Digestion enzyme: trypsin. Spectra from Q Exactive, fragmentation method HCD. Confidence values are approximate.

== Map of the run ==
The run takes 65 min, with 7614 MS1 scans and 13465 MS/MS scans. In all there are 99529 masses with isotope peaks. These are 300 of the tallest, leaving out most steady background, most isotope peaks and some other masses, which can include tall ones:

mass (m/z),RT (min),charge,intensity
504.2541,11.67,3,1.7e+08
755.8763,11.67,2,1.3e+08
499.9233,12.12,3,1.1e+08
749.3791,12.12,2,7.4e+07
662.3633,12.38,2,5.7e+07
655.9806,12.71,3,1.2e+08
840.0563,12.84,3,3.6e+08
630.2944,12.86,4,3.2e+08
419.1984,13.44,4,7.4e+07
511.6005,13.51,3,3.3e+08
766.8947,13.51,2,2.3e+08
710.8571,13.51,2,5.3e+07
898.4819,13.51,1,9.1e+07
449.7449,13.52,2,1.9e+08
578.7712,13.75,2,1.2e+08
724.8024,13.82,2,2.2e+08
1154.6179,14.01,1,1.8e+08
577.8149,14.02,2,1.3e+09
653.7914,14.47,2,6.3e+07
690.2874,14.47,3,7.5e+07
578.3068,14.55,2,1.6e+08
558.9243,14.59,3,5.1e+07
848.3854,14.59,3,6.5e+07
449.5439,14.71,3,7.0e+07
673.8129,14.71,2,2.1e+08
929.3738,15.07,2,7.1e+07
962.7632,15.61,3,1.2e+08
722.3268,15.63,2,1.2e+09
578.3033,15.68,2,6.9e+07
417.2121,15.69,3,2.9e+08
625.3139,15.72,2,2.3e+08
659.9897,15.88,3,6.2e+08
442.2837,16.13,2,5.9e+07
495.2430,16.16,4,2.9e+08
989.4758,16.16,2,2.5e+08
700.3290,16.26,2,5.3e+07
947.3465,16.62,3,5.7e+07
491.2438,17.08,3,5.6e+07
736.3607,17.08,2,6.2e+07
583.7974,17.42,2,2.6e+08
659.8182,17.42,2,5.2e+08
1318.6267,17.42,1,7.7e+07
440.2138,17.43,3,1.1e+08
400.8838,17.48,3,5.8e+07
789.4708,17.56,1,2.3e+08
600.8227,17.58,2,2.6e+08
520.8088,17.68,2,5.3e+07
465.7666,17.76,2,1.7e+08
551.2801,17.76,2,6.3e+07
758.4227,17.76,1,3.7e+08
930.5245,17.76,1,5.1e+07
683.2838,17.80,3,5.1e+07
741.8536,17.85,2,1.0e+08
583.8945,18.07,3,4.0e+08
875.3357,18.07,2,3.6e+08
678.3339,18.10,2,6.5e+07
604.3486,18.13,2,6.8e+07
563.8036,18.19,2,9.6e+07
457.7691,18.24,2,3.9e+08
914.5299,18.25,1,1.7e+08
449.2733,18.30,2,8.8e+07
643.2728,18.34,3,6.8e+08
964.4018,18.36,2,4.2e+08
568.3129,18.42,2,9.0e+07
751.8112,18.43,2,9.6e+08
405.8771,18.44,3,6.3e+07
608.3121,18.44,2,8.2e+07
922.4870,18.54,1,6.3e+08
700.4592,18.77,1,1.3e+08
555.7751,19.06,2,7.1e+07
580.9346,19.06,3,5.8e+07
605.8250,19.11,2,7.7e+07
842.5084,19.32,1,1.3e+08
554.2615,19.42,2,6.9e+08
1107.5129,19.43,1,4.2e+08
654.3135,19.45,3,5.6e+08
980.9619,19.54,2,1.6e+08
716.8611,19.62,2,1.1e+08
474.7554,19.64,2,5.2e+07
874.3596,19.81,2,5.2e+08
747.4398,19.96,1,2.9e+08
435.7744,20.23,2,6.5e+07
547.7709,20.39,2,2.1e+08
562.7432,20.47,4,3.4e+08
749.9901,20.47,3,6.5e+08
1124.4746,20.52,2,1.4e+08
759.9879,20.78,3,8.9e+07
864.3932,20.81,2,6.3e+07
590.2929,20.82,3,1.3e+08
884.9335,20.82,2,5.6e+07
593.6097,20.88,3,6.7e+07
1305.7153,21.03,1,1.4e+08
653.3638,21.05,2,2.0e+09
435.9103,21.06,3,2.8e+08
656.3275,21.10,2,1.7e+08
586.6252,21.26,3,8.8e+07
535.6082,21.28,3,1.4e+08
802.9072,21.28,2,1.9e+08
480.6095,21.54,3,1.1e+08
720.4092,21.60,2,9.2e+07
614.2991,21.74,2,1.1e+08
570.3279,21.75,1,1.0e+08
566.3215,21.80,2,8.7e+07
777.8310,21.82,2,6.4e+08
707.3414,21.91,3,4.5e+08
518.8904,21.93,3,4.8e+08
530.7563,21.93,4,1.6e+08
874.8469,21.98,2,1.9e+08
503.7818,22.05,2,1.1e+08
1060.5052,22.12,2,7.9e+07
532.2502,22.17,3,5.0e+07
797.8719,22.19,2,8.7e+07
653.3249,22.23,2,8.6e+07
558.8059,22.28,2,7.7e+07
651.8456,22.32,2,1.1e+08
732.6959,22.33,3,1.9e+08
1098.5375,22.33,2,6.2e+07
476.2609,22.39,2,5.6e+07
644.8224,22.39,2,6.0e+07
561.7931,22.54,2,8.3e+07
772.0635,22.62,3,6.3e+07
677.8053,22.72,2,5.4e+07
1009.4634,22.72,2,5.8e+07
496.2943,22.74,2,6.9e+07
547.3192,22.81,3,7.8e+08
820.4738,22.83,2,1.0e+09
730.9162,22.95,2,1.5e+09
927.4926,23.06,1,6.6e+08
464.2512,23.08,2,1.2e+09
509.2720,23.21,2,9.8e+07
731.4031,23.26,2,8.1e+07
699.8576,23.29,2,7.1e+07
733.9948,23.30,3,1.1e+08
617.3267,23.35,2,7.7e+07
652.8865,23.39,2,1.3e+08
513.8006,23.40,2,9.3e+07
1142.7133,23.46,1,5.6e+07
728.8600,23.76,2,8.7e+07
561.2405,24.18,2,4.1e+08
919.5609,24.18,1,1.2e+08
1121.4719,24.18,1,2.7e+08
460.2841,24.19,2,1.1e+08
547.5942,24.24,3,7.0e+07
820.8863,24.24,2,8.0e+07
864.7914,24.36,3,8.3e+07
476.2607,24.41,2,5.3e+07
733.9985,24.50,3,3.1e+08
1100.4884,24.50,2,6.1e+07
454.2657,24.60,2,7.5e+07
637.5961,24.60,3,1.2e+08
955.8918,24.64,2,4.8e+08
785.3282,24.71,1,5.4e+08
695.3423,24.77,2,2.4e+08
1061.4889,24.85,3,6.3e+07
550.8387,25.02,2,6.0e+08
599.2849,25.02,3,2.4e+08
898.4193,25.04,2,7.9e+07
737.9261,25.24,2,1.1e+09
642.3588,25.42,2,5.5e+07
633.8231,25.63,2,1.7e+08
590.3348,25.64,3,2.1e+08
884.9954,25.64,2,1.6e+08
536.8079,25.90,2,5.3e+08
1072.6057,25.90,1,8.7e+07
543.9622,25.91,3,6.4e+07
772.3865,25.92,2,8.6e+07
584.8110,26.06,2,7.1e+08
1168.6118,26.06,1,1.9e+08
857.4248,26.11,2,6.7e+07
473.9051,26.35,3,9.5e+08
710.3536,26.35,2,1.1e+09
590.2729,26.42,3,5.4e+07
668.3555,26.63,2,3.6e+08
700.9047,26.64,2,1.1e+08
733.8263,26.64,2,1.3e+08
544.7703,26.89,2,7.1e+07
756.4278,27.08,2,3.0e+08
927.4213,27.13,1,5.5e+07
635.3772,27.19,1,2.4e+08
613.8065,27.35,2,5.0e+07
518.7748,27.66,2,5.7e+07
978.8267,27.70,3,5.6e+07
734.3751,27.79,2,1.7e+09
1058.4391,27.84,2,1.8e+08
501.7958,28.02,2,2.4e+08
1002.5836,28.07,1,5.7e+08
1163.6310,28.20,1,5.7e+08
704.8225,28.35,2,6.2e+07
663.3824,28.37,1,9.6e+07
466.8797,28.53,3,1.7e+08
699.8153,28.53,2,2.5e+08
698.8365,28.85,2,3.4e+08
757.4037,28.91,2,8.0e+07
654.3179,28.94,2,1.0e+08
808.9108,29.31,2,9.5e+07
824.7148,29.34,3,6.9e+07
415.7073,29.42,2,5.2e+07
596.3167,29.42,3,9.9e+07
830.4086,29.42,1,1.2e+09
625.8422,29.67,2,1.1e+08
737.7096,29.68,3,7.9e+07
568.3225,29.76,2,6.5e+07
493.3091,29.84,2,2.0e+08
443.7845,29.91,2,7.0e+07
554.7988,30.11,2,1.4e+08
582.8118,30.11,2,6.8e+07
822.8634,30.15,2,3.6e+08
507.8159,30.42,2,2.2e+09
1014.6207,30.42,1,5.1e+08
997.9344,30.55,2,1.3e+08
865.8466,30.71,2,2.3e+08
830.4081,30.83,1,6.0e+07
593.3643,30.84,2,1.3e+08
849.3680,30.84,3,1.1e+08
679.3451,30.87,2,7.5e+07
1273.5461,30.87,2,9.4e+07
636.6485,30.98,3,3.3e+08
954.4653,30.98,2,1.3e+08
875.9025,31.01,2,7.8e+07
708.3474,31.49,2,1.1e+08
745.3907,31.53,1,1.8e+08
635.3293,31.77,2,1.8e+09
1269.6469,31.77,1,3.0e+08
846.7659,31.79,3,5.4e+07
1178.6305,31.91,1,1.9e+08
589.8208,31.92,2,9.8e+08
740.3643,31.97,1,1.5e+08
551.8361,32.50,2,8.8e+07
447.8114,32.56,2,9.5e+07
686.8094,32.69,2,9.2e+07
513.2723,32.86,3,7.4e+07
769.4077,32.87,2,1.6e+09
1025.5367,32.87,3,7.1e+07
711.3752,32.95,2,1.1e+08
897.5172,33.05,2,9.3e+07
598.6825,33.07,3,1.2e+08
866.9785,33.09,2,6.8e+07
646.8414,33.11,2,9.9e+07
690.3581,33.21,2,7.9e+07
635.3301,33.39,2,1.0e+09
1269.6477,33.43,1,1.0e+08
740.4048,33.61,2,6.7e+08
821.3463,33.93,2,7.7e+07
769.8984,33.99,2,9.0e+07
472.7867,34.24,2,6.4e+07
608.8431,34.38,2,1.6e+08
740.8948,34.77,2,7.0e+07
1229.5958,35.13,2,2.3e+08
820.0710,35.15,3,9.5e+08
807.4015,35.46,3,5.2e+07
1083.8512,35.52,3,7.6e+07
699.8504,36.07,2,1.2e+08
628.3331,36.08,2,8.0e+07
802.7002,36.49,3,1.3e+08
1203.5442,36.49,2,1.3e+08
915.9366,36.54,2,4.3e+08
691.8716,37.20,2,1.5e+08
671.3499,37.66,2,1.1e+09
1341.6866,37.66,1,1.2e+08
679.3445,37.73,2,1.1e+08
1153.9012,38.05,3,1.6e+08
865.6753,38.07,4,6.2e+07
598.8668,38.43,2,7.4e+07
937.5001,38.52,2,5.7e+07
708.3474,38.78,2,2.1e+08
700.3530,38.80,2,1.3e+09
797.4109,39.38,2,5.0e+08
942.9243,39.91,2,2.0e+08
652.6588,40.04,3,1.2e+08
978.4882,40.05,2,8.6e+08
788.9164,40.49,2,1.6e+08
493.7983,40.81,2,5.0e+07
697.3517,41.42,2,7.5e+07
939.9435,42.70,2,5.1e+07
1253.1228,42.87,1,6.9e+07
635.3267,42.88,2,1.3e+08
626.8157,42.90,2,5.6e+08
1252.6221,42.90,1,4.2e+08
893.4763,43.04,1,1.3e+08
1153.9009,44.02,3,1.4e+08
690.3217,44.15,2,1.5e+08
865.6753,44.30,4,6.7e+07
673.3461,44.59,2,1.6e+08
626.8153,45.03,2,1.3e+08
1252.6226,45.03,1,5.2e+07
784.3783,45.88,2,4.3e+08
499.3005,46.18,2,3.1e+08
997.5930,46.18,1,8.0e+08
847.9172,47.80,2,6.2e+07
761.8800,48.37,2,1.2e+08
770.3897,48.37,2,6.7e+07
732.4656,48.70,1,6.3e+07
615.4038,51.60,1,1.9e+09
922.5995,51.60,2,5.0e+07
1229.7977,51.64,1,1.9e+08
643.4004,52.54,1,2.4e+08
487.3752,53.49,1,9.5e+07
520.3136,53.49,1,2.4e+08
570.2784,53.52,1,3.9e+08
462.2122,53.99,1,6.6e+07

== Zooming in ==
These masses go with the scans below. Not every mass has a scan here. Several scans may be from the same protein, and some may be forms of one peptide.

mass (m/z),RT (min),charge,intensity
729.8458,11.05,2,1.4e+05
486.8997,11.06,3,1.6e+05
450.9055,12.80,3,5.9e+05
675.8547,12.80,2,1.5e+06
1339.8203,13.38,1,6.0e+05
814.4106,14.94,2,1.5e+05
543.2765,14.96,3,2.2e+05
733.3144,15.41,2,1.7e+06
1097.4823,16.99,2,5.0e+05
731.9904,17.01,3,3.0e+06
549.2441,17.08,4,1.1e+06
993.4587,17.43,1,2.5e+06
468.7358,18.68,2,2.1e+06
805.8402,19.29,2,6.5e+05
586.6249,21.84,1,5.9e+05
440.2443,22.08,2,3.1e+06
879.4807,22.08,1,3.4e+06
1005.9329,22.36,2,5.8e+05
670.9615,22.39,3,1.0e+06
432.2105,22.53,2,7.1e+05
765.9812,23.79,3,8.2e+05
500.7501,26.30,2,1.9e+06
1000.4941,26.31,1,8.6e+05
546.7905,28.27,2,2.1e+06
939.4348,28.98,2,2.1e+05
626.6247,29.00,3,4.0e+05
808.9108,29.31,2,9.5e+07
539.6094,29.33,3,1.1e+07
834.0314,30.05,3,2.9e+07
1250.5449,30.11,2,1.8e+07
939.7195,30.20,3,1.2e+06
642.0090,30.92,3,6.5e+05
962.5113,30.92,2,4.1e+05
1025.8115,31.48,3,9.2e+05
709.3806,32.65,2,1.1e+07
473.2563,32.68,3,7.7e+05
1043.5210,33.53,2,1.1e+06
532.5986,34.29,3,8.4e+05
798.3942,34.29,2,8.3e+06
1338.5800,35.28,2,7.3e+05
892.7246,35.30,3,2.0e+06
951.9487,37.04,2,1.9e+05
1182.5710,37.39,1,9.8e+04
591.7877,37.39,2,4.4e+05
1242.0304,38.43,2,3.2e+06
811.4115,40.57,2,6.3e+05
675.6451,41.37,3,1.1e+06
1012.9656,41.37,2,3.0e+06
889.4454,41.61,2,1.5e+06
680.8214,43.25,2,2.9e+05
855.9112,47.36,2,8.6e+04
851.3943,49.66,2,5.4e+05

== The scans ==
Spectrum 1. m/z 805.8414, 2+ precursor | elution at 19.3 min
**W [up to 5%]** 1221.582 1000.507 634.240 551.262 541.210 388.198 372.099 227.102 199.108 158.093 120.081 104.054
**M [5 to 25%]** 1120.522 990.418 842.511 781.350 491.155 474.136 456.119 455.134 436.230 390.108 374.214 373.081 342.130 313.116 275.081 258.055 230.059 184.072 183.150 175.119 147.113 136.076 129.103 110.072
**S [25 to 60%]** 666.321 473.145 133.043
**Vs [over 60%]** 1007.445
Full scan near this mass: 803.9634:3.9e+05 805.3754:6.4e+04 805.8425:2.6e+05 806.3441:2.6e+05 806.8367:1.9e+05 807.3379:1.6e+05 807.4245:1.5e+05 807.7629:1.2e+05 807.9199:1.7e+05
Top hit: C[Carbamidomethyl]NDTIPEDYEAQR, 0.99
Fragment ions: 1007.445 is y8; 666.321 is y5; 473.145 is b4-H2O; 133.043 is a1; 275.081 is b2; 390.108 is b3; 136.076 is imm(Y); 175.119 is y1; 342.130 is PED internal; 258.055 is b2-NH3; 474.136 is b4-NH3; 781.350 is y6; 491.155 is b4; 374.214 is y3; 373.081 is b3-NH3; 1120.522 is y9; 990.418 is y8-NH3; 199.108 is PE-CO internal; 158.093 is y1-NH3; 634.240 is PEDYE internal; 372.099 is b3-H2O; 1221.582 is y10; 227.102 is PE internal

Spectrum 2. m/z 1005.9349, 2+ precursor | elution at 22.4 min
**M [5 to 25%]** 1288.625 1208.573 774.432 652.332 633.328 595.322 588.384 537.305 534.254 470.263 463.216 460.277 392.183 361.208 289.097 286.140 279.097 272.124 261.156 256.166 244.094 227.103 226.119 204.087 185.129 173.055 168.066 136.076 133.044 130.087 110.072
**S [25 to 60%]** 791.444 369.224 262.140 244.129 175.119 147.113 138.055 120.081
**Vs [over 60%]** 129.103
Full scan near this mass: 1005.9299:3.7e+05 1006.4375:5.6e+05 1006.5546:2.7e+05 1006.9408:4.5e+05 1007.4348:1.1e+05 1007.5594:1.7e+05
Top hit: DGVGDAC[Carbamidomethyl]QGDFDADKVVDK, 0.90
Fragment ions: 129.103 is y1-H2O; 262.140 is y2; 147.113 is y1; 244.129 is a3; 120.081 is imm(F); 361.208 is y3; 130.087 is y1-NH3; 272.124 is b3; 133.044 is imm(C(cam)); 1208.573 is y11; 774.432 is y7; 460.277 is y4; 173.055 is b2; 244.094 is GDA internal

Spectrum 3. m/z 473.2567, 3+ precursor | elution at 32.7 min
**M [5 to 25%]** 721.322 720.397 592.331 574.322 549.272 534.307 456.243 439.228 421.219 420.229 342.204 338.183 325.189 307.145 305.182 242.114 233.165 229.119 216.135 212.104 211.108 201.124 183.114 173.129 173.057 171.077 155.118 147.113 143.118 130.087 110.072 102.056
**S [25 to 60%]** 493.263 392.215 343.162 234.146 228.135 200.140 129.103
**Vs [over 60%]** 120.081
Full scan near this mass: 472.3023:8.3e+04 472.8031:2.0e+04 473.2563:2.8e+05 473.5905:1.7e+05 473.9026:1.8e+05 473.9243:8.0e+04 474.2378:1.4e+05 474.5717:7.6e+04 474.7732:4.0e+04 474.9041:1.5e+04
Top hit: NLDLLEGAVTSASK, 0.99
Fragment ions: 493.263 is y5; 228.135 is b2; 234.146 is y2; 343.162 is b3; 392.215 is y4; 200.140 is a2; 129.103 is y1-H2O; 147.113 is y1; 592.331 is y6; 102.056 is imm(E); 305.182 is y3; 130.087 is y1-NH3; 211.108 is b2-NH3; 456.243 is b4; 216.135 is y2-H2O; 229.119 is LD internal; 720.397 is y8; 574.322 is y6-H2O; 342.204 is LDL internal
Probably mixed in: SLHTLFGDELC[Carbamidomethyl]K/3 at m/z 473.90, with 201.124 is b2; 307.145 is y2; 338.183 is b3; 420.229 is y3; 439.228 is b4; 549.272 is y4; 721.322 is y6

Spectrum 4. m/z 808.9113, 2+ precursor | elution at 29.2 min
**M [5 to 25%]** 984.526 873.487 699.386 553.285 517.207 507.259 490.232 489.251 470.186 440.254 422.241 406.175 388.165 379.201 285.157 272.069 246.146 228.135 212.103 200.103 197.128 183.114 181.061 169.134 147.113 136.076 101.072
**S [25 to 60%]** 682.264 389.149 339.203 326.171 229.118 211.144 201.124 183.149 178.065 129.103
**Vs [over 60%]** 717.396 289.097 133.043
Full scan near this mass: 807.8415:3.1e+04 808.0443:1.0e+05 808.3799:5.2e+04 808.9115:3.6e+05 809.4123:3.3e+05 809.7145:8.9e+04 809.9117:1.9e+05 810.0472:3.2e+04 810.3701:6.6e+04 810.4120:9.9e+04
Top hit: DLC[Carbamidomethyl]QVQGVPLQTMK, 0.99
Fragment ions: 717.396 is y6; 133.043 is imm(C(cam)); 201.124 is a2; 339.203 is PLQ internal; 129.103 is y1-H2O; 389.149 is b3; 229.118 is b2; 379.201 is y3; 984.526 is y9-NH3; 147.113 is y1; 440.254 is PLQT internal; 873.487 is y8; 101.072 is imm(Q); 507.259 is y4; 490.232 is y4-NH3; 388.165 is C[Carbamidomethyl]QV internal; 489.251 is y4-H2O; 699.386 is y6-H2O; 285.157 is VQG internal; 517.207 is b4

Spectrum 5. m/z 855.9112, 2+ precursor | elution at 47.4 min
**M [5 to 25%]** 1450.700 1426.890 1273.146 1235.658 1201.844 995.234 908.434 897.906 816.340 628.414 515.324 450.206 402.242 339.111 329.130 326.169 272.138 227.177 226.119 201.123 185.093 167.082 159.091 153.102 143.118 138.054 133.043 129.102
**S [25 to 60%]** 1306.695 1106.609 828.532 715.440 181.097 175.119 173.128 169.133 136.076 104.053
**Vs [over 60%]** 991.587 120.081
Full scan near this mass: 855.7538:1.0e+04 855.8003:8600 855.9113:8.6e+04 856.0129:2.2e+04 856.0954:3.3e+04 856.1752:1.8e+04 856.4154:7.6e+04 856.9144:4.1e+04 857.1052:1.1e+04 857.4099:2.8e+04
Top hit: M[Oxidation]PC[Carbamidomethyl]AEDYLSLILNR, 0.99
Fragment ions: 991.587 is y8; 1106.609 is y9; 1306.695 is y11; 715.440 is y6; 175.119 is y1; 828.532 is y7; 136.076 is imm(Y); 104.053 is imm(M); 181.097 is b2-CH4SO; 173.128 is LS-CO internal; 133.043 is imm(C(cam)); 1235.658 is y10; 402.242 is y3; 201.123 is LS internal; 628.414 is y5; 515.324 is y4; 272.138 is y2-NH3

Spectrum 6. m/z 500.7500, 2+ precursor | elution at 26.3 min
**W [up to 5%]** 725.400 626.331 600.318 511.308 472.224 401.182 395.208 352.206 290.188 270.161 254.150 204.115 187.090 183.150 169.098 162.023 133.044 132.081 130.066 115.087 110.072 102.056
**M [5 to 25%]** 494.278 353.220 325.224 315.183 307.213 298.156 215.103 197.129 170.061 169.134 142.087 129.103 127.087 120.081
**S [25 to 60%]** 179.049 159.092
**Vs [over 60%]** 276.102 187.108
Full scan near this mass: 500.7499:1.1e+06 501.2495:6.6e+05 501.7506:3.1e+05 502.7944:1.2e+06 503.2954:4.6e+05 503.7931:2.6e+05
Top hit: DVWKPVPC[Carbamidomethyl], 0.99
Fragment ions: 276.102 is y2; 187.108 is a2; 179.049 is y1; 159.092 is imm(W); 325.224 is KPV internal; 315.183 is WK internal; 215.103 is b2; 169.134 is PV-CO internal; 197.129 is PV internal; 626.331 is b5; 472.224 is y4; 133.044 is imm(C(cam)); 600.318 is y5; 725.400 is b6; 511.308 is VWKP internal; 401.182 is b3

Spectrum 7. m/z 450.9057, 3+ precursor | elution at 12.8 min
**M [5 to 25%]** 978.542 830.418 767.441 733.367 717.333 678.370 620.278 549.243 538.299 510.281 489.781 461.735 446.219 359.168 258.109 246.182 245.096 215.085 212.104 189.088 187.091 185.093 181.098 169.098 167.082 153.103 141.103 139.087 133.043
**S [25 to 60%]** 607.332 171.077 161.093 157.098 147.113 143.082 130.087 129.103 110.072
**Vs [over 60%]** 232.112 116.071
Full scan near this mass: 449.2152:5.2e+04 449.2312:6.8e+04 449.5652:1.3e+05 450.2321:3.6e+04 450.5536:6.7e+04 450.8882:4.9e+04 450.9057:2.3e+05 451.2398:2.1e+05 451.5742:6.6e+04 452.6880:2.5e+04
Top hit: STSPPNHAEAIVK, 0.99
Fragment ions: 129.103 is y1-H2O; 171.077 is b2-H2O; 161.093 is a2; 147.113 is y1; 110.072 is imm(H); 130.087 is y1-NH3; 246.182 is y2; 189.088 is b2; 620.278 is PNHAEA internal; 978.542 is y9; 538.299 is y10²⁺; 489.781 is y9²⁺; 258.109 is b3-H2O; 549.243 is PNHAE internal; 767.441 is y7; 446.219 is PPNH internal

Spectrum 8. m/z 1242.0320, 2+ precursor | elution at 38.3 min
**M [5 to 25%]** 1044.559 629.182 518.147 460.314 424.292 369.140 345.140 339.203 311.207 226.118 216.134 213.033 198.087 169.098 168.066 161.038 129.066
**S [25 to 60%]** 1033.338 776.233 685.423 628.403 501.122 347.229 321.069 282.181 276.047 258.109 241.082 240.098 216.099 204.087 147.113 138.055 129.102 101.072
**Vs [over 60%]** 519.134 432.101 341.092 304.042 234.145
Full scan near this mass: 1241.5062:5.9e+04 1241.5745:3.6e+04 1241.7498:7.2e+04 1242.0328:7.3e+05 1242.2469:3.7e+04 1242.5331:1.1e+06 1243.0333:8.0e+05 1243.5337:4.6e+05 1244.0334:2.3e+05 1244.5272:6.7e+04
Top hit: C[Carbamidomethyl]C[Carbamidomethyl]Q[Ammonia-loss]SQEQEVC[Carbamidomethyl]FTEEGPALISK, 0.75
Fragment ions: 234.145 is y2; 432.101 is b3; 519.134 is b4; 347.229 is y3; 685.423 is y7; 776.233 is b6; 258.109 is QE internal; 501.122 is b4-H2O; 147.113 is y1; 129.102 is y1-H2O; 628.403 is y6; 216.099 is SQ internal; 240.098 is QE-H2O internal; 101.072 is imm(Q); 282.181 is PAL internal; 1033.338 is b8; 321.069 is b2; 198.087 is SQ-H2O internal; 460.314 is y4; 226.118 is GPA internal; 169.098 is PA internal; 629.182 is b5-H2O; 216.134 is y2-H2O; 345.140 is SQE internal; 339.203 is GPAL internal; 1044.559 is y10

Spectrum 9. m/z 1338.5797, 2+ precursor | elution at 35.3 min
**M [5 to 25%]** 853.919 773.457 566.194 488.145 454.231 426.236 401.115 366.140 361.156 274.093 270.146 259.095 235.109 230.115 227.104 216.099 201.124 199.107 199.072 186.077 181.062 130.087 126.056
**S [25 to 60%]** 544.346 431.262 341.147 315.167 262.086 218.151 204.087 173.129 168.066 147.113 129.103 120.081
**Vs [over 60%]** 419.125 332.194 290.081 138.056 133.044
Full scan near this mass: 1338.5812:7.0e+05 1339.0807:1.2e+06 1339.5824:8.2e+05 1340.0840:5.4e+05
Top hit: SIC[Carbamidomethyl]EEFSQQADDEGC[Carbamidomethyl]FTQLVNAK, 0.90
Fragment ions: 419.125 is C[Carbamidomethyl]EE internal; 332.194 is y3; 133.044 is imm(C(cam)); 218.151 is y2; 431.262 is y4; 173.129 is a2; 147.113 is y1; 120.081 is imm(F); 544.346 is y5; 315.167 is y3-NH3; 129.103 is y1-H2O; 361.156 is b3; 401.115 is C[Carbamidomethyl]EE-H2O internal; 201.124 is b2; 773.457 is y7; 130.087 is y1-NH3; 566.194 is C[Carbamidomethyl]EEF internal

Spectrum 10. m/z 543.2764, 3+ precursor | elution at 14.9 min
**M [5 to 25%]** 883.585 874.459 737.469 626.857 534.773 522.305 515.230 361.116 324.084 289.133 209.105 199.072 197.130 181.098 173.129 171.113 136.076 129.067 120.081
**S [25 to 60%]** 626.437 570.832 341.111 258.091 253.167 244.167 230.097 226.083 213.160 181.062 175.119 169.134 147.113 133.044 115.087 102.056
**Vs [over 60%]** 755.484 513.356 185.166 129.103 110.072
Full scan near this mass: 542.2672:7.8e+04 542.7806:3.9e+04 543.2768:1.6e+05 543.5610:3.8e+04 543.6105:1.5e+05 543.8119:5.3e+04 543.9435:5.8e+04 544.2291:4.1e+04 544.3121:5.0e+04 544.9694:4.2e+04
Top hit: ENDEPC[Carbamidomethyl]KEILRPK, 0.99
Fragment ions: 129.103 is y1-H2O; 755.484 is y6; 513.356 is y4; 226.083 is b2-H2O; 102.056 is a1; 570.832 is y9²⁺; 626.437 is y5; 341.111 is b3-H2O; 133.044 is imm(C(cam)); 147.113 is y1; 244.167 is y2; 522.305 is y8²⁺; 883.585 is y7; 515.230 is EPC[Carbamidomethyl]K internal; 737.469 is y6-H2O

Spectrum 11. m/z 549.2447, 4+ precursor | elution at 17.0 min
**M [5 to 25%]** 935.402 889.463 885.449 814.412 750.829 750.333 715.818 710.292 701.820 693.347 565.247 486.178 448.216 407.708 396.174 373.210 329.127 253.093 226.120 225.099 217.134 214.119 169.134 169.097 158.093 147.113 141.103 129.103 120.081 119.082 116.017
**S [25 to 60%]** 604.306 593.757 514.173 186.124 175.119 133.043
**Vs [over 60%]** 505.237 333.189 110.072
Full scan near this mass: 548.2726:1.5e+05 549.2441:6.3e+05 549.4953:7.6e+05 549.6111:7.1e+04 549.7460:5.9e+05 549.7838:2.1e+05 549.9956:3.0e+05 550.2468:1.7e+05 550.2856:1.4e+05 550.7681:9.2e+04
Top hit: TC[Carbamidomethyl]DHPVPQHGGPFC[Carbamidomethyl]VGDGTR, 0.99
Fragment ions: 333.189 is y3; 505.237 is y5; 110.072 is imm(H); 133.043 is imm(C(cam)); 593.757 is b11²⁺; 604.306 is y6; 514.173 is b4; 175.119 is y1; 710.292 is b6; 486.178 is a4; 158.093 is y1-NH3; 120.081 is imm(F); 225.099 is DH-CO internal; 565.247 is b10²⁺; 935.402 is b8; 715.818 is b13²⁺; 448.216 is y4; 226.120 is PQ internal; 253.093 is DH internal; 396.174 is b11³⁺

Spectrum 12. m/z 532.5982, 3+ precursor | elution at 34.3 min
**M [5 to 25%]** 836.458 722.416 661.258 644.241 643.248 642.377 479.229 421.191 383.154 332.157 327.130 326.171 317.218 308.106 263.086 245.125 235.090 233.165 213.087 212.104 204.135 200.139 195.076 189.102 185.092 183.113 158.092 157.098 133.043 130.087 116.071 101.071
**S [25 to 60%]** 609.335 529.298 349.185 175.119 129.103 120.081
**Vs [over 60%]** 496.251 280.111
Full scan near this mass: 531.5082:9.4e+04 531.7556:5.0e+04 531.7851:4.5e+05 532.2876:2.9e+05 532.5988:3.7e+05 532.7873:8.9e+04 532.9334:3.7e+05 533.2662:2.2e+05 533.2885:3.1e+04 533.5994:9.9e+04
Top hit: QTDMQGVNLLFSSR, 0.99
Fragment ions: 496.251 is y4; 609.335 is y5; 120.081 is imm(F); 175.119 is y1; 129.103 is GV-CO internal; 349.185 is y3; 213.087 is b2-NH3; 836.458 is y7; 644.241 is b6-NH3; 158.092 is y1-NH3; 245.125 is y2-NH3; 722.416 is y6; 643.248 is b6-H2O; 661.258 is b6; 332.157 is y3-NH3; 101.071 is a1; 479.229 is y4-NH3; 157.098 is GV internal; 327.130 is b3-H2O; 212.104 is b2-H2O

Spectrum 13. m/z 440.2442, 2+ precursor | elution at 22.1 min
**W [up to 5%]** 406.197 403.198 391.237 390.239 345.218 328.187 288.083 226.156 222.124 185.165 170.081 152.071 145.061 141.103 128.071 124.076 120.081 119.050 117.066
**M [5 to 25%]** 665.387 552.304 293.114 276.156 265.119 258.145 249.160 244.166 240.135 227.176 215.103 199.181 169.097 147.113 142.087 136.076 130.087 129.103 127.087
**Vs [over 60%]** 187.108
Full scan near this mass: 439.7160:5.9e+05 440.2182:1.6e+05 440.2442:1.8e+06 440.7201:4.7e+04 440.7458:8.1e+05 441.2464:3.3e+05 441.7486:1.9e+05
Top hit: DVILYEK, 0.85
Fragment ions: 187.108 is a2; 147.113 is y1; 258.145 is y2-H2O; 136.076 is imm(Y); 129.103 is y1-H2O; 215.103 is b2; 276.156 is y2; 552.304 is y4; 227.176 is IL internal; 199.181 is IL-CO internal; 665.387 is y5; 130.087 is y1-NH3; 265.119 is YE-CO internal; 293.114 is YE internal; 390.239 is ILY internal; 406.197 is LYE internal; 328.187 is b3

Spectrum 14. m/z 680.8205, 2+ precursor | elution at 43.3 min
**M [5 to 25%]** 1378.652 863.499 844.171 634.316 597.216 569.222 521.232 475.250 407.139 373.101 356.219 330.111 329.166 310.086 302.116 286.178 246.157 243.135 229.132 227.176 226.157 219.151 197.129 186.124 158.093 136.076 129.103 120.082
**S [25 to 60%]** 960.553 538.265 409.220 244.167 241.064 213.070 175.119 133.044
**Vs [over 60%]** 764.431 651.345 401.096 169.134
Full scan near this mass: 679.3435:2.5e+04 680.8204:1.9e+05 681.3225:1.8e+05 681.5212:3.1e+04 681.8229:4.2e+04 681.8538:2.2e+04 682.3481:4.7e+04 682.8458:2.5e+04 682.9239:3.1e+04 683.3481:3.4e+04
Top hit: C[Pyro-carbamidomethyl]PC[Carbamidomethyl]PVLLEYAR, 0.75
Fragment ions: 169.134 is PV-CO internal; 764.431 is y6; 401.096 is b3; 651.345 is y5; 133.044 is imm(C(cam)); 960.553 is y8; 213.070 is a2; 538.265 is y4; 241.064 is b2; 175.119 is y1; 409.220 is y3; 136.076 is imm(Y); 569.222 is a5; 197.129 is PV internal; 863.499 is y7; 373.101 is a3; 243.135 is LE internal; 229.132 is y2-NH3; 246.157 is y2; 597.216 is b5; 158.093 is y1-NH3; 356.219 is LLE internal; 227.176 is LL internal; 634.316 is y5-NH3; 521.232 is y4-NH3

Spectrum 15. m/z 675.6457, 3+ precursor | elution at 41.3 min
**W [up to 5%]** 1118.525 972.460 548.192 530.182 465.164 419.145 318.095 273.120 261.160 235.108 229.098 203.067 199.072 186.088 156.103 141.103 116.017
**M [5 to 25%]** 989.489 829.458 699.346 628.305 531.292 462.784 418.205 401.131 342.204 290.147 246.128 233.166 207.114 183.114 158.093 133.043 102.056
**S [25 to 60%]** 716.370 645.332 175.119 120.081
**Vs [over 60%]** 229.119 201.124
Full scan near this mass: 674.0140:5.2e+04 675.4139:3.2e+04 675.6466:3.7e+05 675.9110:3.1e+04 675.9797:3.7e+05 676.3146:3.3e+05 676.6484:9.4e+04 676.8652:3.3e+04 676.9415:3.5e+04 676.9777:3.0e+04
Top hit: DLLFSDDTEC[Carbamidomethyl]LANLQDR, 0.99
Fragment ions: 201.124 is a2; 229.119 is b2; 716.370 is y6; 175.119 is y1; 120.081 is imm(F); 645.332 is y5; 342.204 is b3; 531.292 is y4; 989.489 is y8; 829.458 is y7; 418.205 is y3; 233.166 is LF-CO internal; 133.043 is imm(C(cam)); 290.147 is y2; 699.346 is y6-NH3; 628.305 is y5-NH3; 158.093 is y1-NH3; 102.056 is imm(E); 207.114 is FS-CO internal; 203.067 is SD internal; 186.088 is AN internal; 465.164 is FSDD internal; 235.108 is FS internal; 318.095 is SDD internal; 1118.525 is y9; 419.145 is SDDT internal; 261.160 is LF internal; 972.460 is y8-NH3; 273.120 is y2-NH3

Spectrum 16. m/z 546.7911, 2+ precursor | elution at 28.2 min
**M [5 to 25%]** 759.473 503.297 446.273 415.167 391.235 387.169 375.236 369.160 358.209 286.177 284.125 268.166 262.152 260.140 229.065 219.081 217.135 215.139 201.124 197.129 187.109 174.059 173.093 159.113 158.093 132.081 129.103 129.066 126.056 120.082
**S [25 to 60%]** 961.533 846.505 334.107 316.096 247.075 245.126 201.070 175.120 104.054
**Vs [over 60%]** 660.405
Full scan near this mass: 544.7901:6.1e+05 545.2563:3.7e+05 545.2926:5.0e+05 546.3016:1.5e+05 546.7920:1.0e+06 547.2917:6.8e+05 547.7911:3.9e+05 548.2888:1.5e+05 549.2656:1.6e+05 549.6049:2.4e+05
Top hit: MDSVITALSR, 0.99
Fragment ions: 660.405 is y6; 316.096 is b3-H2O; 247.075 is b2; 104.054 is imm(M); 846.505 is y8; 175.120 is y1; 334.107 is b3; 961.533 is y9; 245.126 is y2-NH3; 446.273 is y4; 219.081 is a2; 159.113 is SV-CO internal; 759.473 is y7; 173.093 is TA internal; 262.152 is y2; 268.166 is ITA-H2O internal; 375.236 is y3; 358.209 is y3-NH3; 158.093 is y1-NH3; 187.109 is SV internal; 286.177 is ITA internal; 415.167 is b4-H2O; 197.129 is IT-H2O internal; 201.124 is LS internal; 229.065 is b2-H2O; 215.139 is IT internal

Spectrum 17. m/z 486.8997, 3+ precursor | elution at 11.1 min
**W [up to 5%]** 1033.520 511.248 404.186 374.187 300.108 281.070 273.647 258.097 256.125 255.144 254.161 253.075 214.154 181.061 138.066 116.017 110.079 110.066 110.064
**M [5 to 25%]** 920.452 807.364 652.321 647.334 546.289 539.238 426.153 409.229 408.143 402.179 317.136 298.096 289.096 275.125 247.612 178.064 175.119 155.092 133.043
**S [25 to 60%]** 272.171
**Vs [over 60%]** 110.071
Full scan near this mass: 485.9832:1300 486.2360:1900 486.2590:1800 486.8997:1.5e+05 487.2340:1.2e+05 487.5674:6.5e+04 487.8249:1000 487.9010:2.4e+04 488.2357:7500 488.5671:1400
Top hit: HC[Carbamidomethyl]QIIC[Carbamidomethyl]THHPR, 0.99
Fragment ions: 110.071 is imm(H); 272.171 is y2; 175.119 is y1; 409.229 is y3; 298.096 is b2; 289.096 is C[Carbamidomethyl]Q internal; 539.238 is b4; 133.043 is imm(C(cam)); 807.364 is y6; 426.153 is b3; 408.143 is b3-H2O; 546.289 is y4; 920.452 is y7; 647.334 is y5; 402.179 is C[Carbamidomethyl]QI internal; 652.321 is b5; 275.125 is HH internal; 273.647 is y4²⁺; 255.144 is y2-NH3; 404.186 is y6²⁺; 254.161 is y2-H2O

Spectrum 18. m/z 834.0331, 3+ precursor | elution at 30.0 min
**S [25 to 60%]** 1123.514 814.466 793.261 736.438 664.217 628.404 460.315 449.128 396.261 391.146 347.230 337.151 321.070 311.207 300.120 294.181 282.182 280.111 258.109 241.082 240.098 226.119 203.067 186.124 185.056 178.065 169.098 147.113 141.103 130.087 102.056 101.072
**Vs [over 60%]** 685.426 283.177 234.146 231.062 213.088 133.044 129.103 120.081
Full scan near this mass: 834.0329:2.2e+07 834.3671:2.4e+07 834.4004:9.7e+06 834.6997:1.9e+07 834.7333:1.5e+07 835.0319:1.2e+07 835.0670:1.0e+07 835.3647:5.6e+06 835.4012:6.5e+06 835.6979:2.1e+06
Top hit: C[Carbamidomethyl]C[Carbamidomethyl]QSQEQEVC[Carbamidomethyl]FTEEGPALISK, 0.99
Fragment ions: 234.146 is y2; 120.081 is imm(F); 129.103 is y1-H2O; 133.044 is a1; 685.426 is y7; 449.128 is b3; 347.230 is y3; 321.070 is b2; 147.113 is y1; 102.056 is imm(E); 282.182 is PAL internal; 628.404 is y6; 664.217 is b5; 130.087 is y1-NH3; 814.466 is y8; 226.119 is GPA internal; 101.072 is imm(Q); 460.315 is y4; 793.261 is b6

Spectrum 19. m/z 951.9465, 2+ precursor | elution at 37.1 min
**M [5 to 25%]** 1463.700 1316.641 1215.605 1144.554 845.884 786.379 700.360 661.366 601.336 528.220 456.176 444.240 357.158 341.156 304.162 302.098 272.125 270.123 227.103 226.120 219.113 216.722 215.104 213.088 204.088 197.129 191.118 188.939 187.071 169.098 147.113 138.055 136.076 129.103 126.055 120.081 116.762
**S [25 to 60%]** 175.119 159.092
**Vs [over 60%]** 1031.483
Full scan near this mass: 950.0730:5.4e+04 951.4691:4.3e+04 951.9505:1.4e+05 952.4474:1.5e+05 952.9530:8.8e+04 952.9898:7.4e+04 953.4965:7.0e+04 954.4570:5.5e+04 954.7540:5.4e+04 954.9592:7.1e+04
Top hit: VDGEWTALPVC[Carbamidomethyl]IEEER, 0.99
Fragment ions: 1031.483 is y8; 175.119 is y1; 159.092 is imm(W); 304.162 is y2; 302.098 is DGE internal; 1215.605 is y10; 1316.641 is y11; 197.129 is PV internal; 357.158 is PVC[Carbamidomethyl] internal; 187.071 is GE internal; 272.125 is b3; 215.104 is b2

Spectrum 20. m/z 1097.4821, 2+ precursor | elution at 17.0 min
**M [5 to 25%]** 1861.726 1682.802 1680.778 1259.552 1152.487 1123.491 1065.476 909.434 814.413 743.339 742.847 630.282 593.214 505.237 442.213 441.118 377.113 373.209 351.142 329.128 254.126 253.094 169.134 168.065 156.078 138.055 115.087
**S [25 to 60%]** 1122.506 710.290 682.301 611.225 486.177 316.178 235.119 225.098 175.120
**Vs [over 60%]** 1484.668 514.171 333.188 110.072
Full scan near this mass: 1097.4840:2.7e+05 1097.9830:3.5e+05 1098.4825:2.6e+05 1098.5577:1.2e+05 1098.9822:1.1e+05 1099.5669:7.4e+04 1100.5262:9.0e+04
Same neutral mass as scan 11, in a different charge state and at about the same time. The peaks in common include scan 11's b4, b6, y1, y3 and y5.
Top hit: TC[Carbamidomethyl]DHPVPQHGGPFC[Carbamidomethyl]VGDGTR, 0.99
Fragment ions: 110.072 is imm(H); 333.188 is y3; 1484.668 is y14; 514.171 is b4; 486.177 is a4; 682.301 is a6; 710.290 is b6; 1122.506 is y11; 611.225 is b5; 175.120 is y1; 235.119 is HP internal; 225.098 is DH-CO internal; 1259.552 is y12; 377.113 is b3; 1680.778 is y16; 253.094 is DH internal; 505.237 is y5; 909.434 is y17²⁺; 593.214 is b5-H2O; 630.282 is y12²⁺; 742.847 is y14²⁺; 1065.476 is y10

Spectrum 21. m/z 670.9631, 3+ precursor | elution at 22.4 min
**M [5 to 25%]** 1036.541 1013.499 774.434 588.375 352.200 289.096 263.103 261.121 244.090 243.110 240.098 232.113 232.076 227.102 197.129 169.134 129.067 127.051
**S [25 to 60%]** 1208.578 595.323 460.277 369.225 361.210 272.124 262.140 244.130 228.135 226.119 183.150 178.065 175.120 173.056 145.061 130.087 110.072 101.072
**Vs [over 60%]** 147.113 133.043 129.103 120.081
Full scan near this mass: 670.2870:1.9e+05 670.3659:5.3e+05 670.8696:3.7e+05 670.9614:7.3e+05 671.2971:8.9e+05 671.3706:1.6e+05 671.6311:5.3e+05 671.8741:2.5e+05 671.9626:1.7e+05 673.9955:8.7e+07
Same neutral mass as scan 2, at another charge and at about the same time. The peaks in common include scan 2's b2, b3, y1, y2, y3, y4, y7 and y11.
Top hit: DGVGDAC[Carbamidomethyl]QGDFDADKVVDK, 0.99
Fragment ions: 129.103 is y1-H2O; 120.081 is imm(F); 133.043 is imm(C(cam)); 147.113 is y1; 173.056 is b2; 262.140 is y2; 244.130 is a3; 130.087 is y1-NH3; 361.210 is y3; 460.277 is y4; 272.124 is b3; 1208.578 is y11; 101.072 is imm(Q); 145.061 is a2; 289.096 is C[Carbamidomethyl]Q internal; 232.076 is AC[Carbamidomethyl] internal; 774.434 is y7; 588.375 is y5; 263.103 is DF internal; 1036.541 is y9; 352.200 is y6²⁺

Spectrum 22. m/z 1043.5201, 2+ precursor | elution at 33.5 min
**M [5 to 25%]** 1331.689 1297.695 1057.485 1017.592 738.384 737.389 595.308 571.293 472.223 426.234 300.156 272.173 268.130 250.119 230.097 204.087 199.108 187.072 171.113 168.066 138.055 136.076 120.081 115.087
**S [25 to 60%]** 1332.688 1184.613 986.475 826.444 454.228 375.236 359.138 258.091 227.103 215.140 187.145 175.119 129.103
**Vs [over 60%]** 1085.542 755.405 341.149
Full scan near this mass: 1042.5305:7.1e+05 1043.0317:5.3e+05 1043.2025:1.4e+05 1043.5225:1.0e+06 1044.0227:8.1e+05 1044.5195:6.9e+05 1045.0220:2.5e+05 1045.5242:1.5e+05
Top hit: TLTDPC[Carbamidomethyl]TLVVC[Carbamidomethyl]APPADSLR, 0.99
Fragment ions: 755.405 is y7; 1085.542 is y10; 187.145 is a2; 986.475 is y9; 375.236 is y3; 1184.613 is y11; 258.091 is PC[Carbamidomethyl] internal; 215.140 is b2; 359.138 is PC[Carbamidomethyl]T internal; 175.119 is y1; 826.444 is y8; 472.223 is PC[Carbamidomethyl]TL internal; 738.384 is y7-NH3; 230.097 is PC[Carbamidomethyl]-CO internal; 187.072 is AD internal; 1297.695 is y12; 737.389 is y7-H2O; 571.293 is PC[Carbamidomethyl]TLV internal

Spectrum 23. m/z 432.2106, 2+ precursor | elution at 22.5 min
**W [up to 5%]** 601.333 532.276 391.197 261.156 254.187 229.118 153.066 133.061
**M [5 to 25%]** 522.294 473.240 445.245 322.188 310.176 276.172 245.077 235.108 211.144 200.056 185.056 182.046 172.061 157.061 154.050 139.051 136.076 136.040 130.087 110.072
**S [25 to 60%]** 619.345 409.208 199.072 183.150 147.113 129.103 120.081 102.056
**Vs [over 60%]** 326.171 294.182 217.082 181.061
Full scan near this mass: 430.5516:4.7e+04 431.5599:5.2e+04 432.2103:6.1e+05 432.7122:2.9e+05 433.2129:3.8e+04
Top hit: DEPIDFK, 0.99
Fragment ions: 217.082 is a2; 294.182 is y2; 326.171 is PID internal; 183.150 is PI-CO internal; 129.103 is y1-H2O; 147.113 is y1; 409.208 is y3; 619.345 is y5; 102.056 is imm(E); 120.081 is imm(F); 130.087 is y1-NH3; 211.144 is PI internal; 522.294 is y4; 245.077 is b2; 310.176 is y5²⁺; 473.240 is PIDF internal; 276.172 is y2-H2O; 229.118 is ID internal; 391.197 is y3-H2O; 601.333 is y5-H2O

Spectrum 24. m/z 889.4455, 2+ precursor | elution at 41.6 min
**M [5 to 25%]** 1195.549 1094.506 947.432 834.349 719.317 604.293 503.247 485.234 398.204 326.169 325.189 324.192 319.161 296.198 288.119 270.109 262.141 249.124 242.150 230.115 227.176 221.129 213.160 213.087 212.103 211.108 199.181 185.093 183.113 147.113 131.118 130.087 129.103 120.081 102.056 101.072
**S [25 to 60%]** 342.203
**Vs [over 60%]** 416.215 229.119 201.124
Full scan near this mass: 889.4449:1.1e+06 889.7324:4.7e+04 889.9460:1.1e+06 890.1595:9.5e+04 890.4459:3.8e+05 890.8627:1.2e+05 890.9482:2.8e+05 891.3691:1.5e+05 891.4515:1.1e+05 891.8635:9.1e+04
Top hit: EVLLQTFLDDTSPGDK, 0.99
Fragment ions: 416.215 is y4; 229.119 is b2; 201.124 is a2; 342.203 is b3; 270.109 is PGD internal; 503.247 is y5; 324.192 is b3-H2O; 199.181 is LL-CO internal; 604.293 is y6; 834.349 is y8; 319.161 is y3; 120.081 is imm(F); 947.432 is y9; 1195.549 is y11; 242.150 is LQ internal; 211.108 is b2-H2O; 129.103 is y1-H2O; 398.204 is y4-H2O; 719.317 is y7; 227.176 is LL internal; 1094.506 is y10; 262.141 is y2; 212.103 is QT-H2O internal; 147.113 is y1; 230.115 is QT internal; 101.072 is imm(Q); 249.124 is TF internal; 130.087 is y1-NH3; 102.056 is a1; 213.160 is VL internal; 485.234 is y5-H2O; 185.093 is SP internal; 221.129 is TF-CO internal

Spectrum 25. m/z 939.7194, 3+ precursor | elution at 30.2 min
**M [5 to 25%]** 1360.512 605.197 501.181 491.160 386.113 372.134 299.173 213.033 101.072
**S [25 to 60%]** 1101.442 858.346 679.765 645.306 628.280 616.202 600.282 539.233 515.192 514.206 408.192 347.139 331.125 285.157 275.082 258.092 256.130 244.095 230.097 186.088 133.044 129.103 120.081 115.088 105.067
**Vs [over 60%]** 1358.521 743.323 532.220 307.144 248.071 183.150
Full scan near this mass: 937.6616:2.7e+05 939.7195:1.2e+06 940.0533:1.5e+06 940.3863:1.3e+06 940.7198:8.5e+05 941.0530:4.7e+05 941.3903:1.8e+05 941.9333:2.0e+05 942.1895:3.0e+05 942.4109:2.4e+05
Top hit: SC[Carbamidomethyl]VNAISDQC[Carbamidomethyl]NPLPC[Carbamidomethyl]NEDGFMTC[Carbamidomethyl]K, 0.90
Fragment ions: 248.071 is b2; 532.220 is b5; 1358.521 is y11; 743.323 is y6; 307.144 is y2; 408.192 is y3; 133.044 is imm(C(cam)); 275.082 is C[Carbamidomethyl]N internal; 258.092 is PC[Carbamidomethyl] internal; 679.765 is y11²⁺; 645.306 is b6; 514.206 is b5-H2O; 230.097 is PC[Carbamidomethyl]-CO internal; 331.125 is SDQ internal; 539.233 is y4; 120.081 is imm(F); 285.157 is VNA internal; 1101.442 is y9; 515.192 is b5-NH3; 616.202 is PC[Carbamidomethyl]NED internal; 129.103 is y1-H2O; 186.088 is NA internal; 244.095 is DQ internal; 628.280 is b6-NH3; 858.346 is y7; 347.139 is b3; 372.134 is C[Carbamidomethyl]NP internal; 101.072 is imm(Q); 299.173 is NAI internal; 501.181 is PC[Carbamidomethyl]NE internal; 491.160 is SDQC[Carbamidomethyl] internal

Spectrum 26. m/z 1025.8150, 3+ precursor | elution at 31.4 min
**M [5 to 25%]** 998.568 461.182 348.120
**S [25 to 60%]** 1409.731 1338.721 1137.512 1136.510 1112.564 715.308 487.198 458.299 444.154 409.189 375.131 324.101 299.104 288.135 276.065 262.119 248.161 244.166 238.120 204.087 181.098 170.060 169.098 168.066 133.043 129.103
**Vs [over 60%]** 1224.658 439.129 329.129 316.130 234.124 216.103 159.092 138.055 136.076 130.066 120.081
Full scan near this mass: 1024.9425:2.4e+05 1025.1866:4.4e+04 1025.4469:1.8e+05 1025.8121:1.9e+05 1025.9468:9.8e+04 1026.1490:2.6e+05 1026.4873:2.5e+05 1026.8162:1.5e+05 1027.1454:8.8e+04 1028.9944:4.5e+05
Top hit: WEYC[Carbamidomethyl]DVPAC[Carbamidomethyl]SALDVANPEGRPTEPLTK, 0.90
Fragment ions: 439.129 is YC[Carbamidomethyl]D internal; 316.130 is b2; 136.076 is imm(Y); 159.092 is imm(W); 329.129 is PAC[Carbamidomethyl] internal; 1224.658 is y11; 288.135 is a2; 133.043 is imm(C(cam)); 248.161 is y2; 458.299 is y4; 129.103 is y1-H2O; 1409.731 is y13; 487.198 is PAC[Carbamidomethyl]SA internal; 1338.721 is y12; 375.131 is C[Carbamidomethyl]DV internal; 461.182 is b3-H2O; 998.568 is y9

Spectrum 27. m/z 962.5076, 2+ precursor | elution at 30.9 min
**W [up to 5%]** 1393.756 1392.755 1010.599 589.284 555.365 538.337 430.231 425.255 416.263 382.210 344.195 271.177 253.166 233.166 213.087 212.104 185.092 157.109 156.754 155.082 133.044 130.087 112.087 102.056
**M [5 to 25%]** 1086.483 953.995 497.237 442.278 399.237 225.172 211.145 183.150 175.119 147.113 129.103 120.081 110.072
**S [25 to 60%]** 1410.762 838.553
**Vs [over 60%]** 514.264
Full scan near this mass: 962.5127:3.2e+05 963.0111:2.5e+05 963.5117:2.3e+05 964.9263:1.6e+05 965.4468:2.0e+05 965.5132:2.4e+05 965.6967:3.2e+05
Top hit: RLEDPSSEGDGILGPIIR, 0.90
Fragment ions: 514.264 is b4; 1410.762 is y14; 838.553 is y8; 497.237 is b4-NH3; 399.237 is b3; 175.119 is y1; 1086.483 is b10; 953.995 is precursor-NH3²⁺; 183.150 is PI-CO internal; 211.145 is PI internal; 1010.599 is y10; 253.166 is b2-NH3; 382.210 is b3-NH3; 155.082 is GP internal; 555.365 is y5; 112.087 is imm(R-NH3); 157.109 is y1-H2O; 102.056 is imm(E); 271.177 is y2-NH3; 213.087 is DP internal; 538.337 is y5-NH3; 1392.755 is y14-H2O; 185.092 is PS internal

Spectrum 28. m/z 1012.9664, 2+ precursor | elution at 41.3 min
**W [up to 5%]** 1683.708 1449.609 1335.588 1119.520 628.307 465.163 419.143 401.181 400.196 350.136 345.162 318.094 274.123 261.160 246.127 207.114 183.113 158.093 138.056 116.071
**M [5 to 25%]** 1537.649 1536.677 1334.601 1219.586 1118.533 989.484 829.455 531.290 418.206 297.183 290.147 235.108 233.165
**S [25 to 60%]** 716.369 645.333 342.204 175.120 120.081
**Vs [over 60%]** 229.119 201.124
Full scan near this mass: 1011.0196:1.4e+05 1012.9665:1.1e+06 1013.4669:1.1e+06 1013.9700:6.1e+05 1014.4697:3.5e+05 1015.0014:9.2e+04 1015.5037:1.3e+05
The same neutral mass as scan 15, in a different charge state and at about the same time. Recurring here: that scan's y2, y3, y4, y5, y6, y7, y8 and y9.
Top hit: DLLFSDDTEC[Carbamidomethyl]LANLQDR, 0.99
Fragment ions: 229.119 is b2; 201.124 is a2; 175.120 is y1; 120.081 is imm(F); 342.204 is b3; 716.369 is y6; 645.333 is y5; 989.484 is y8; 418.206 is y3; 531.290 is y4; 829.455 is y7; 233.165 is LF-CO internal; 1118.533 is y9; 1219.586 is y10; 290.147 is y2; 1536.677 is y13; 1334.601 is y11; 235.108 is FS internal; 628.307 is y5-NH3; 261.160 is LF internal; 318.094 is SDD internal; 401.181 is y3-NH3; 246.127 is C[Carbamidomethyl]L-CO internal; 465.163 is FSDD internal; 158.093 is y1-NH3; 350.136 is FSD internal; 207.114 is FS-CO internal; 345.162 is C[Carbamidomethyl]LA internal; 274.123 is C[Carbamidomethyl]L internal; 419.143 is SDDT internal; 400.196 is y3-H2O

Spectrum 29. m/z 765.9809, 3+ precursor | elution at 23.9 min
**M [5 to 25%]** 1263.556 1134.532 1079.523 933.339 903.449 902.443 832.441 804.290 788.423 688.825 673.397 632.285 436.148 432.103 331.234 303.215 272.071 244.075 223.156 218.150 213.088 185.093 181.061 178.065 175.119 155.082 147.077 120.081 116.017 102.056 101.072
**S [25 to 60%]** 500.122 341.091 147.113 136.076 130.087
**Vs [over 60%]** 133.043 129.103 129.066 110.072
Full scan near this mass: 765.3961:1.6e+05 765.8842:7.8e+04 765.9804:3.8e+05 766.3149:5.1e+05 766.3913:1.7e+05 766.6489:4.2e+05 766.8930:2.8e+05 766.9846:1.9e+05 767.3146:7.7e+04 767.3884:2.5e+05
Top hit: C[Pyro-carbamidomethyl]TDDVRPEDC[Carbamidomethyl]YHGAGELYR, 0.20; KSPC[Carbamidomethyl]ESNNENDEM[Oxidation]QETPNR selected as M+1, 0.10
The evidence is split between these peptides.
Fragment ions, assuming the first: 110.072 is imm(H); 133.043 is imm(C(cam)); 136.076 is imm(Y); 175.119 is y1; 102.056 is imm(E); 116.017 is a1; 903.449 is y8+i; 902.443 is y8

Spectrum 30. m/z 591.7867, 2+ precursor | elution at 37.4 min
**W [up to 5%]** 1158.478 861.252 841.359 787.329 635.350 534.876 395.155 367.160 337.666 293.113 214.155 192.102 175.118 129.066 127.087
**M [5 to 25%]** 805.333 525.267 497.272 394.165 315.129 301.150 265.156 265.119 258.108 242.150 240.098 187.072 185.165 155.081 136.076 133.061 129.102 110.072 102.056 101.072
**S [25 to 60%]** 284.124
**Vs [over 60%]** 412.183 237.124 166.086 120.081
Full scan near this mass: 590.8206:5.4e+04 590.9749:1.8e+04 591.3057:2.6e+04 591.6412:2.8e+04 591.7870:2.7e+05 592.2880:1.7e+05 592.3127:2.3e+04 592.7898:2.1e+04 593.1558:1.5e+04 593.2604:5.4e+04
Top hit: TYEPGEQIVF, 0.99
Fragment ions: 120.081 is imm(F); 237.124 is a2; 412.183 is PGEQ internal; 166.086 is y1; 284.124 is EPG internal; 187.072 is GE internal; 525.267 is PGEQI internal; 155.081 is PG internal; 315.129 is GEQ internal; 265.119 is b2; 136.076 is imm(Y); 101.072 is imm(Q); 265.156 is y2; 805.333 is b7; 394.165 is b3; 102.056 is imm(E); 258.108 is EQ internal; 240.098 is EQ-H2O internal; 242.150 is QI internal; 635.350 is y5; 214.155 is QI-CO internal; 293.113 is YE internal; 127.087 is PG-CO internal; 787.329 is b7-H2O

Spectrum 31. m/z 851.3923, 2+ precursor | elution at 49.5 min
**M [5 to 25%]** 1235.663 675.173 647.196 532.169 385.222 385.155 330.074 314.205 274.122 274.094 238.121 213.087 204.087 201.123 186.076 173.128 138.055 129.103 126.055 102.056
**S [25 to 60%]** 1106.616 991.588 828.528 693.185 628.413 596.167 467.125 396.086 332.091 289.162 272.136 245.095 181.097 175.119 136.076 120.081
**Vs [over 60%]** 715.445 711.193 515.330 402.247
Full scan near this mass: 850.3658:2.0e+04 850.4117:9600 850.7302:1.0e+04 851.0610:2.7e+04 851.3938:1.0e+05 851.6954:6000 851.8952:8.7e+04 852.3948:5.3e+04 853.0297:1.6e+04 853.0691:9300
Compared with scan 5, the neutral mass is about 9.04 Da lighter. Shared peaks include that scan's y3, y4, y5, y6, y7, y8, y9 and y10.
Top hit: M[Oxidation]PC[Trioxidation]AEDYLSLILNR, 0.85
Fragment ions: 402.247 is y3; 715.445 is y6; 711.193 is b6; 515.330 is y4; 181.097 is b2-CH4SO; 991.588 is y8; 245.095 is b2; 828.528 is y7; 396.086 is b3; 175.119 is y1; 289.162 is y2; 136.076 is imm(Y); 467.125 is b4; 628.413 is y5; 272.136 is y2-NH3; 332.091 is b3-CH4SO; 693.185 is b6-H2O; 596.167 is b5; 1106.616 is y9; 314.205 is LSL internal; 385.222 is y3-NH3; 201.123 is LS internal; 102.056 is imm(E); 1235.663 is y10; 647.196 is b6-CH4SO; 532.169 is b5-CH4SO; 173.128 is LS-CO internal

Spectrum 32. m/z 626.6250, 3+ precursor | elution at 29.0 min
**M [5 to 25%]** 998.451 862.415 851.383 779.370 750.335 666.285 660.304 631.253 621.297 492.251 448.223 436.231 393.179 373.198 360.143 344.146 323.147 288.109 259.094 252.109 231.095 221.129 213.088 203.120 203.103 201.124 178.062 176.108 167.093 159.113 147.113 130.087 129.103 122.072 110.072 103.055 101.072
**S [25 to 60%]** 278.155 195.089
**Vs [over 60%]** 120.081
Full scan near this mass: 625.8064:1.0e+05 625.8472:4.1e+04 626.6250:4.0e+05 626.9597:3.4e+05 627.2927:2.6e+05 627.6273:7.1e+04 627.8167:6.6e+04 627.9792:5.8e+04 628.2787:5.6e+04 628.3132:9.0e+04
Top hit: GHGAIN[Deamidated]DLTFTEEVDMK, 0.95
Fragment ions: 120.081 is imm(F); 278.155 is y2; 195.089 is b2; 147.113 is y1; 666.285 is b7; 129.103 is y1-H2O; 323.147 is b4; 436.231 is b5; 252.109 is b3; 851.383 is y7; 393.179 is y3; 130.087 is y1-NH3; 110.072 is imm(H); 621.297 is y5; 750.335 is y6; 167.093 is a2; 360.143 is TEE internal; 344.146 is IN[Deamidated]D internal; 492.251 is y4; 779.370 is b8; 998.451 is y8; 259.094 is EE internal

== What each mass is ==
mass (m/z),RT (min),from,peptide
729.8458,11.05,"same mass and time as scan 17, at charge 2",HC[Carbamidomethyl]QIIC[Carbamidomethyl]THHPR
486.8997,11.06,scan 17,HC[Carbamidomethyl]QIIC[Carbamidomethyl]THHPR
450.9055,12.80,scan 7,STSPPNHAEAIVK
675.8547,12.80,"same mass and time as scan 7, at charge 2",STSPPNHAEAIVK
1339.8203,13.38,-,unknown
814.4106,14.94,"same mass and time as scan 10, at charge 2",ENDEPC[Carbamidomethyl]KEILRPK
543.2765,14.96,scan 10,ENDEPC[Carbamidomethyl]KEILRPK
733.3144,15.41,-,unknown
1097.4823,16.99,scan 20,TC[Carbamidomethyl]DHPVPQHGGPFC[Carbamidomethyl]VGDGTR
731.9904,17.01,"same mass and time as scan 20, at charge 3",TC[Carbamidomethyl]DHPVPQHGGPFC[Carbamidomethyl]VGDGTR
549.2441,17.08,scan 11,TC[Carbamidomethyl]DHPVPQHGGPFC[Carbamidomethyl]VGDGTR
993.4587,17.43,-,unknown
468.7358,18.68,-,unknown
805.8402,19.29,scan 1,C[Carbamidomethyl]NDTIPEDYEAQR
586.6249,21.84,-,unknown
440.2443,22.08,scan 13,DVILYEK
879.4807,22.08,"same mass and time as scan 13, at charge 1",DVILYEK
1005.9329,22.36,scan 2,DGVGDAC[Carbamidomethyl]QGDFDADKVVDK
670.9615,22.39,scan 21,DGVGDAC[Carbamidomethyl]QGDFDADKVVDK
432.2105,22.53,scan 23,DEPIDFK
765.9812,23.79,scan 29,C[Pyro-carbamidomethyl]TDDVRPEDC[Carbamidomethyl]YHGAGELYR (only a guess)
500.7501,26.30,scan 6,DVWKPVPC[Carbamidomethyl]
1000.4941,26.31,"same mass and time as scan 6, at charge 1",DVWKPVPC[Carbamidomethyl]
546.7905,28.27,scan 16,MDSVITALSR
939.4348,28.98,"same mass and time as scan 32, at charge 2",GHGAIN[Deamidated]DLTFTEEVDMK
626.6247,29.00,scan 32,GHGAIN[Deamidated]DLTFTEEVDMK
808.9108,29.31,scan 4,DLC[Carbamidomethyl]QVQGVPLQTMK
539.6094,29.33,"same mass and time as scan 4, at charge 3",DLC[Carbamidomethyl]QVQGVPLQTMK
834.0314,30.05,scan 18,C[Carbamidomethyl]C[Carbamidomethyl]QSQEQEVC[Carbamidomethyl]FTEEGPALISK
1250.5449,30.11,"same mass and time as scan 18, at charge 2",C[Carbamidomethyl]C[Carbamidomethyl]QSQEQEVC[Carbamidomethyl]FTEEGPALISK
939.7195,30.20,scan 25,SC[Carbamidomethyl]VNAISDQC[Carbamidomethyl]NPLPC[Carbamidomethyl]NEDGFMTC[Carbamidomethyl]K
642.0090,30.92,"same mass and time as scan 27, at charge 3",RLEDPSSEGDGILGPIIR
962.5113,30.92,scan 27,RLEDPSSEGDGILGPIIR
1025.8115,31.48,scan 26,WEYC[Carbamidomethyl]DVPAC[Carbamidomethyl]SALDVANPEGRPTEPLTK
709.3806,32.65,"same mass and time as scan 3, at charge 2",NLDLLEGAVTSASK
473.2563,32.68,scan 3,NLDLLEGAVTSASK
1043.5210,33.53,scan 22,TLTDPC[Carbamidomethyl]TLVVC[Carbamidomethyl]APPADSLR
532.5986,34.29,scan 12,QTDMQGVNLLFSSR
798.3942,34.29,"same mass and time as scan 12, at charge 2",QTDMQGVNLLFSSR
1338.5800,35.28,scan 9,SIC[Carbamidomethyl]EEFSQQADDEGC[Carbamidomethyl]FTQLVNAK
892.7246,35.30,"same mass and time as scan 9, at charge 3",SIC[Carbamidomethyl]EEFSQQADDEGC[Carbamidomethyl]FTQLVNAK
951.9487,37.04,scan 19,VDGEWTALPVC[Carbamidomethyl]IEEER
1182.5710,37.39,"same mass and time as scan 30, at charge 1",TYEPGEQIVF
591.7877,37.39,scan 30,TYEPGEQIVF
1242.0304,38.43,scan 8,C[Carbamidomethyl]C[Carbamidomethyl]Q[Ammonia-loss]SQEQEVC[Carbamidomethyl]FTEEGPALISK (uncertain)
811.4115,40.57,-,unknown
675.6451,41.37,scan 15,DLLFSDDTEC[Carbamidomethyl]LANLQDR
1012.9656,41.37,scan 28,DLLFSDDTEC[Carbamidomethyl]LANLQDR
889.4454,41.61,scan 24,EVLLQTFLDDTSPGDK
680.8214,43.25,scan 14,C[Pyro-carbamidomethyl]PC[Carbamidomethyl]PVLLEYAR (uncertain)
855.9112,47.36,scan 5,M[Oxidation]PC[Carbamidomethyl]AEDYLSLILNR
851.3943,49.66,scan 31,M[Oxidation]PC[Trioxidation]AEDYLSLILNR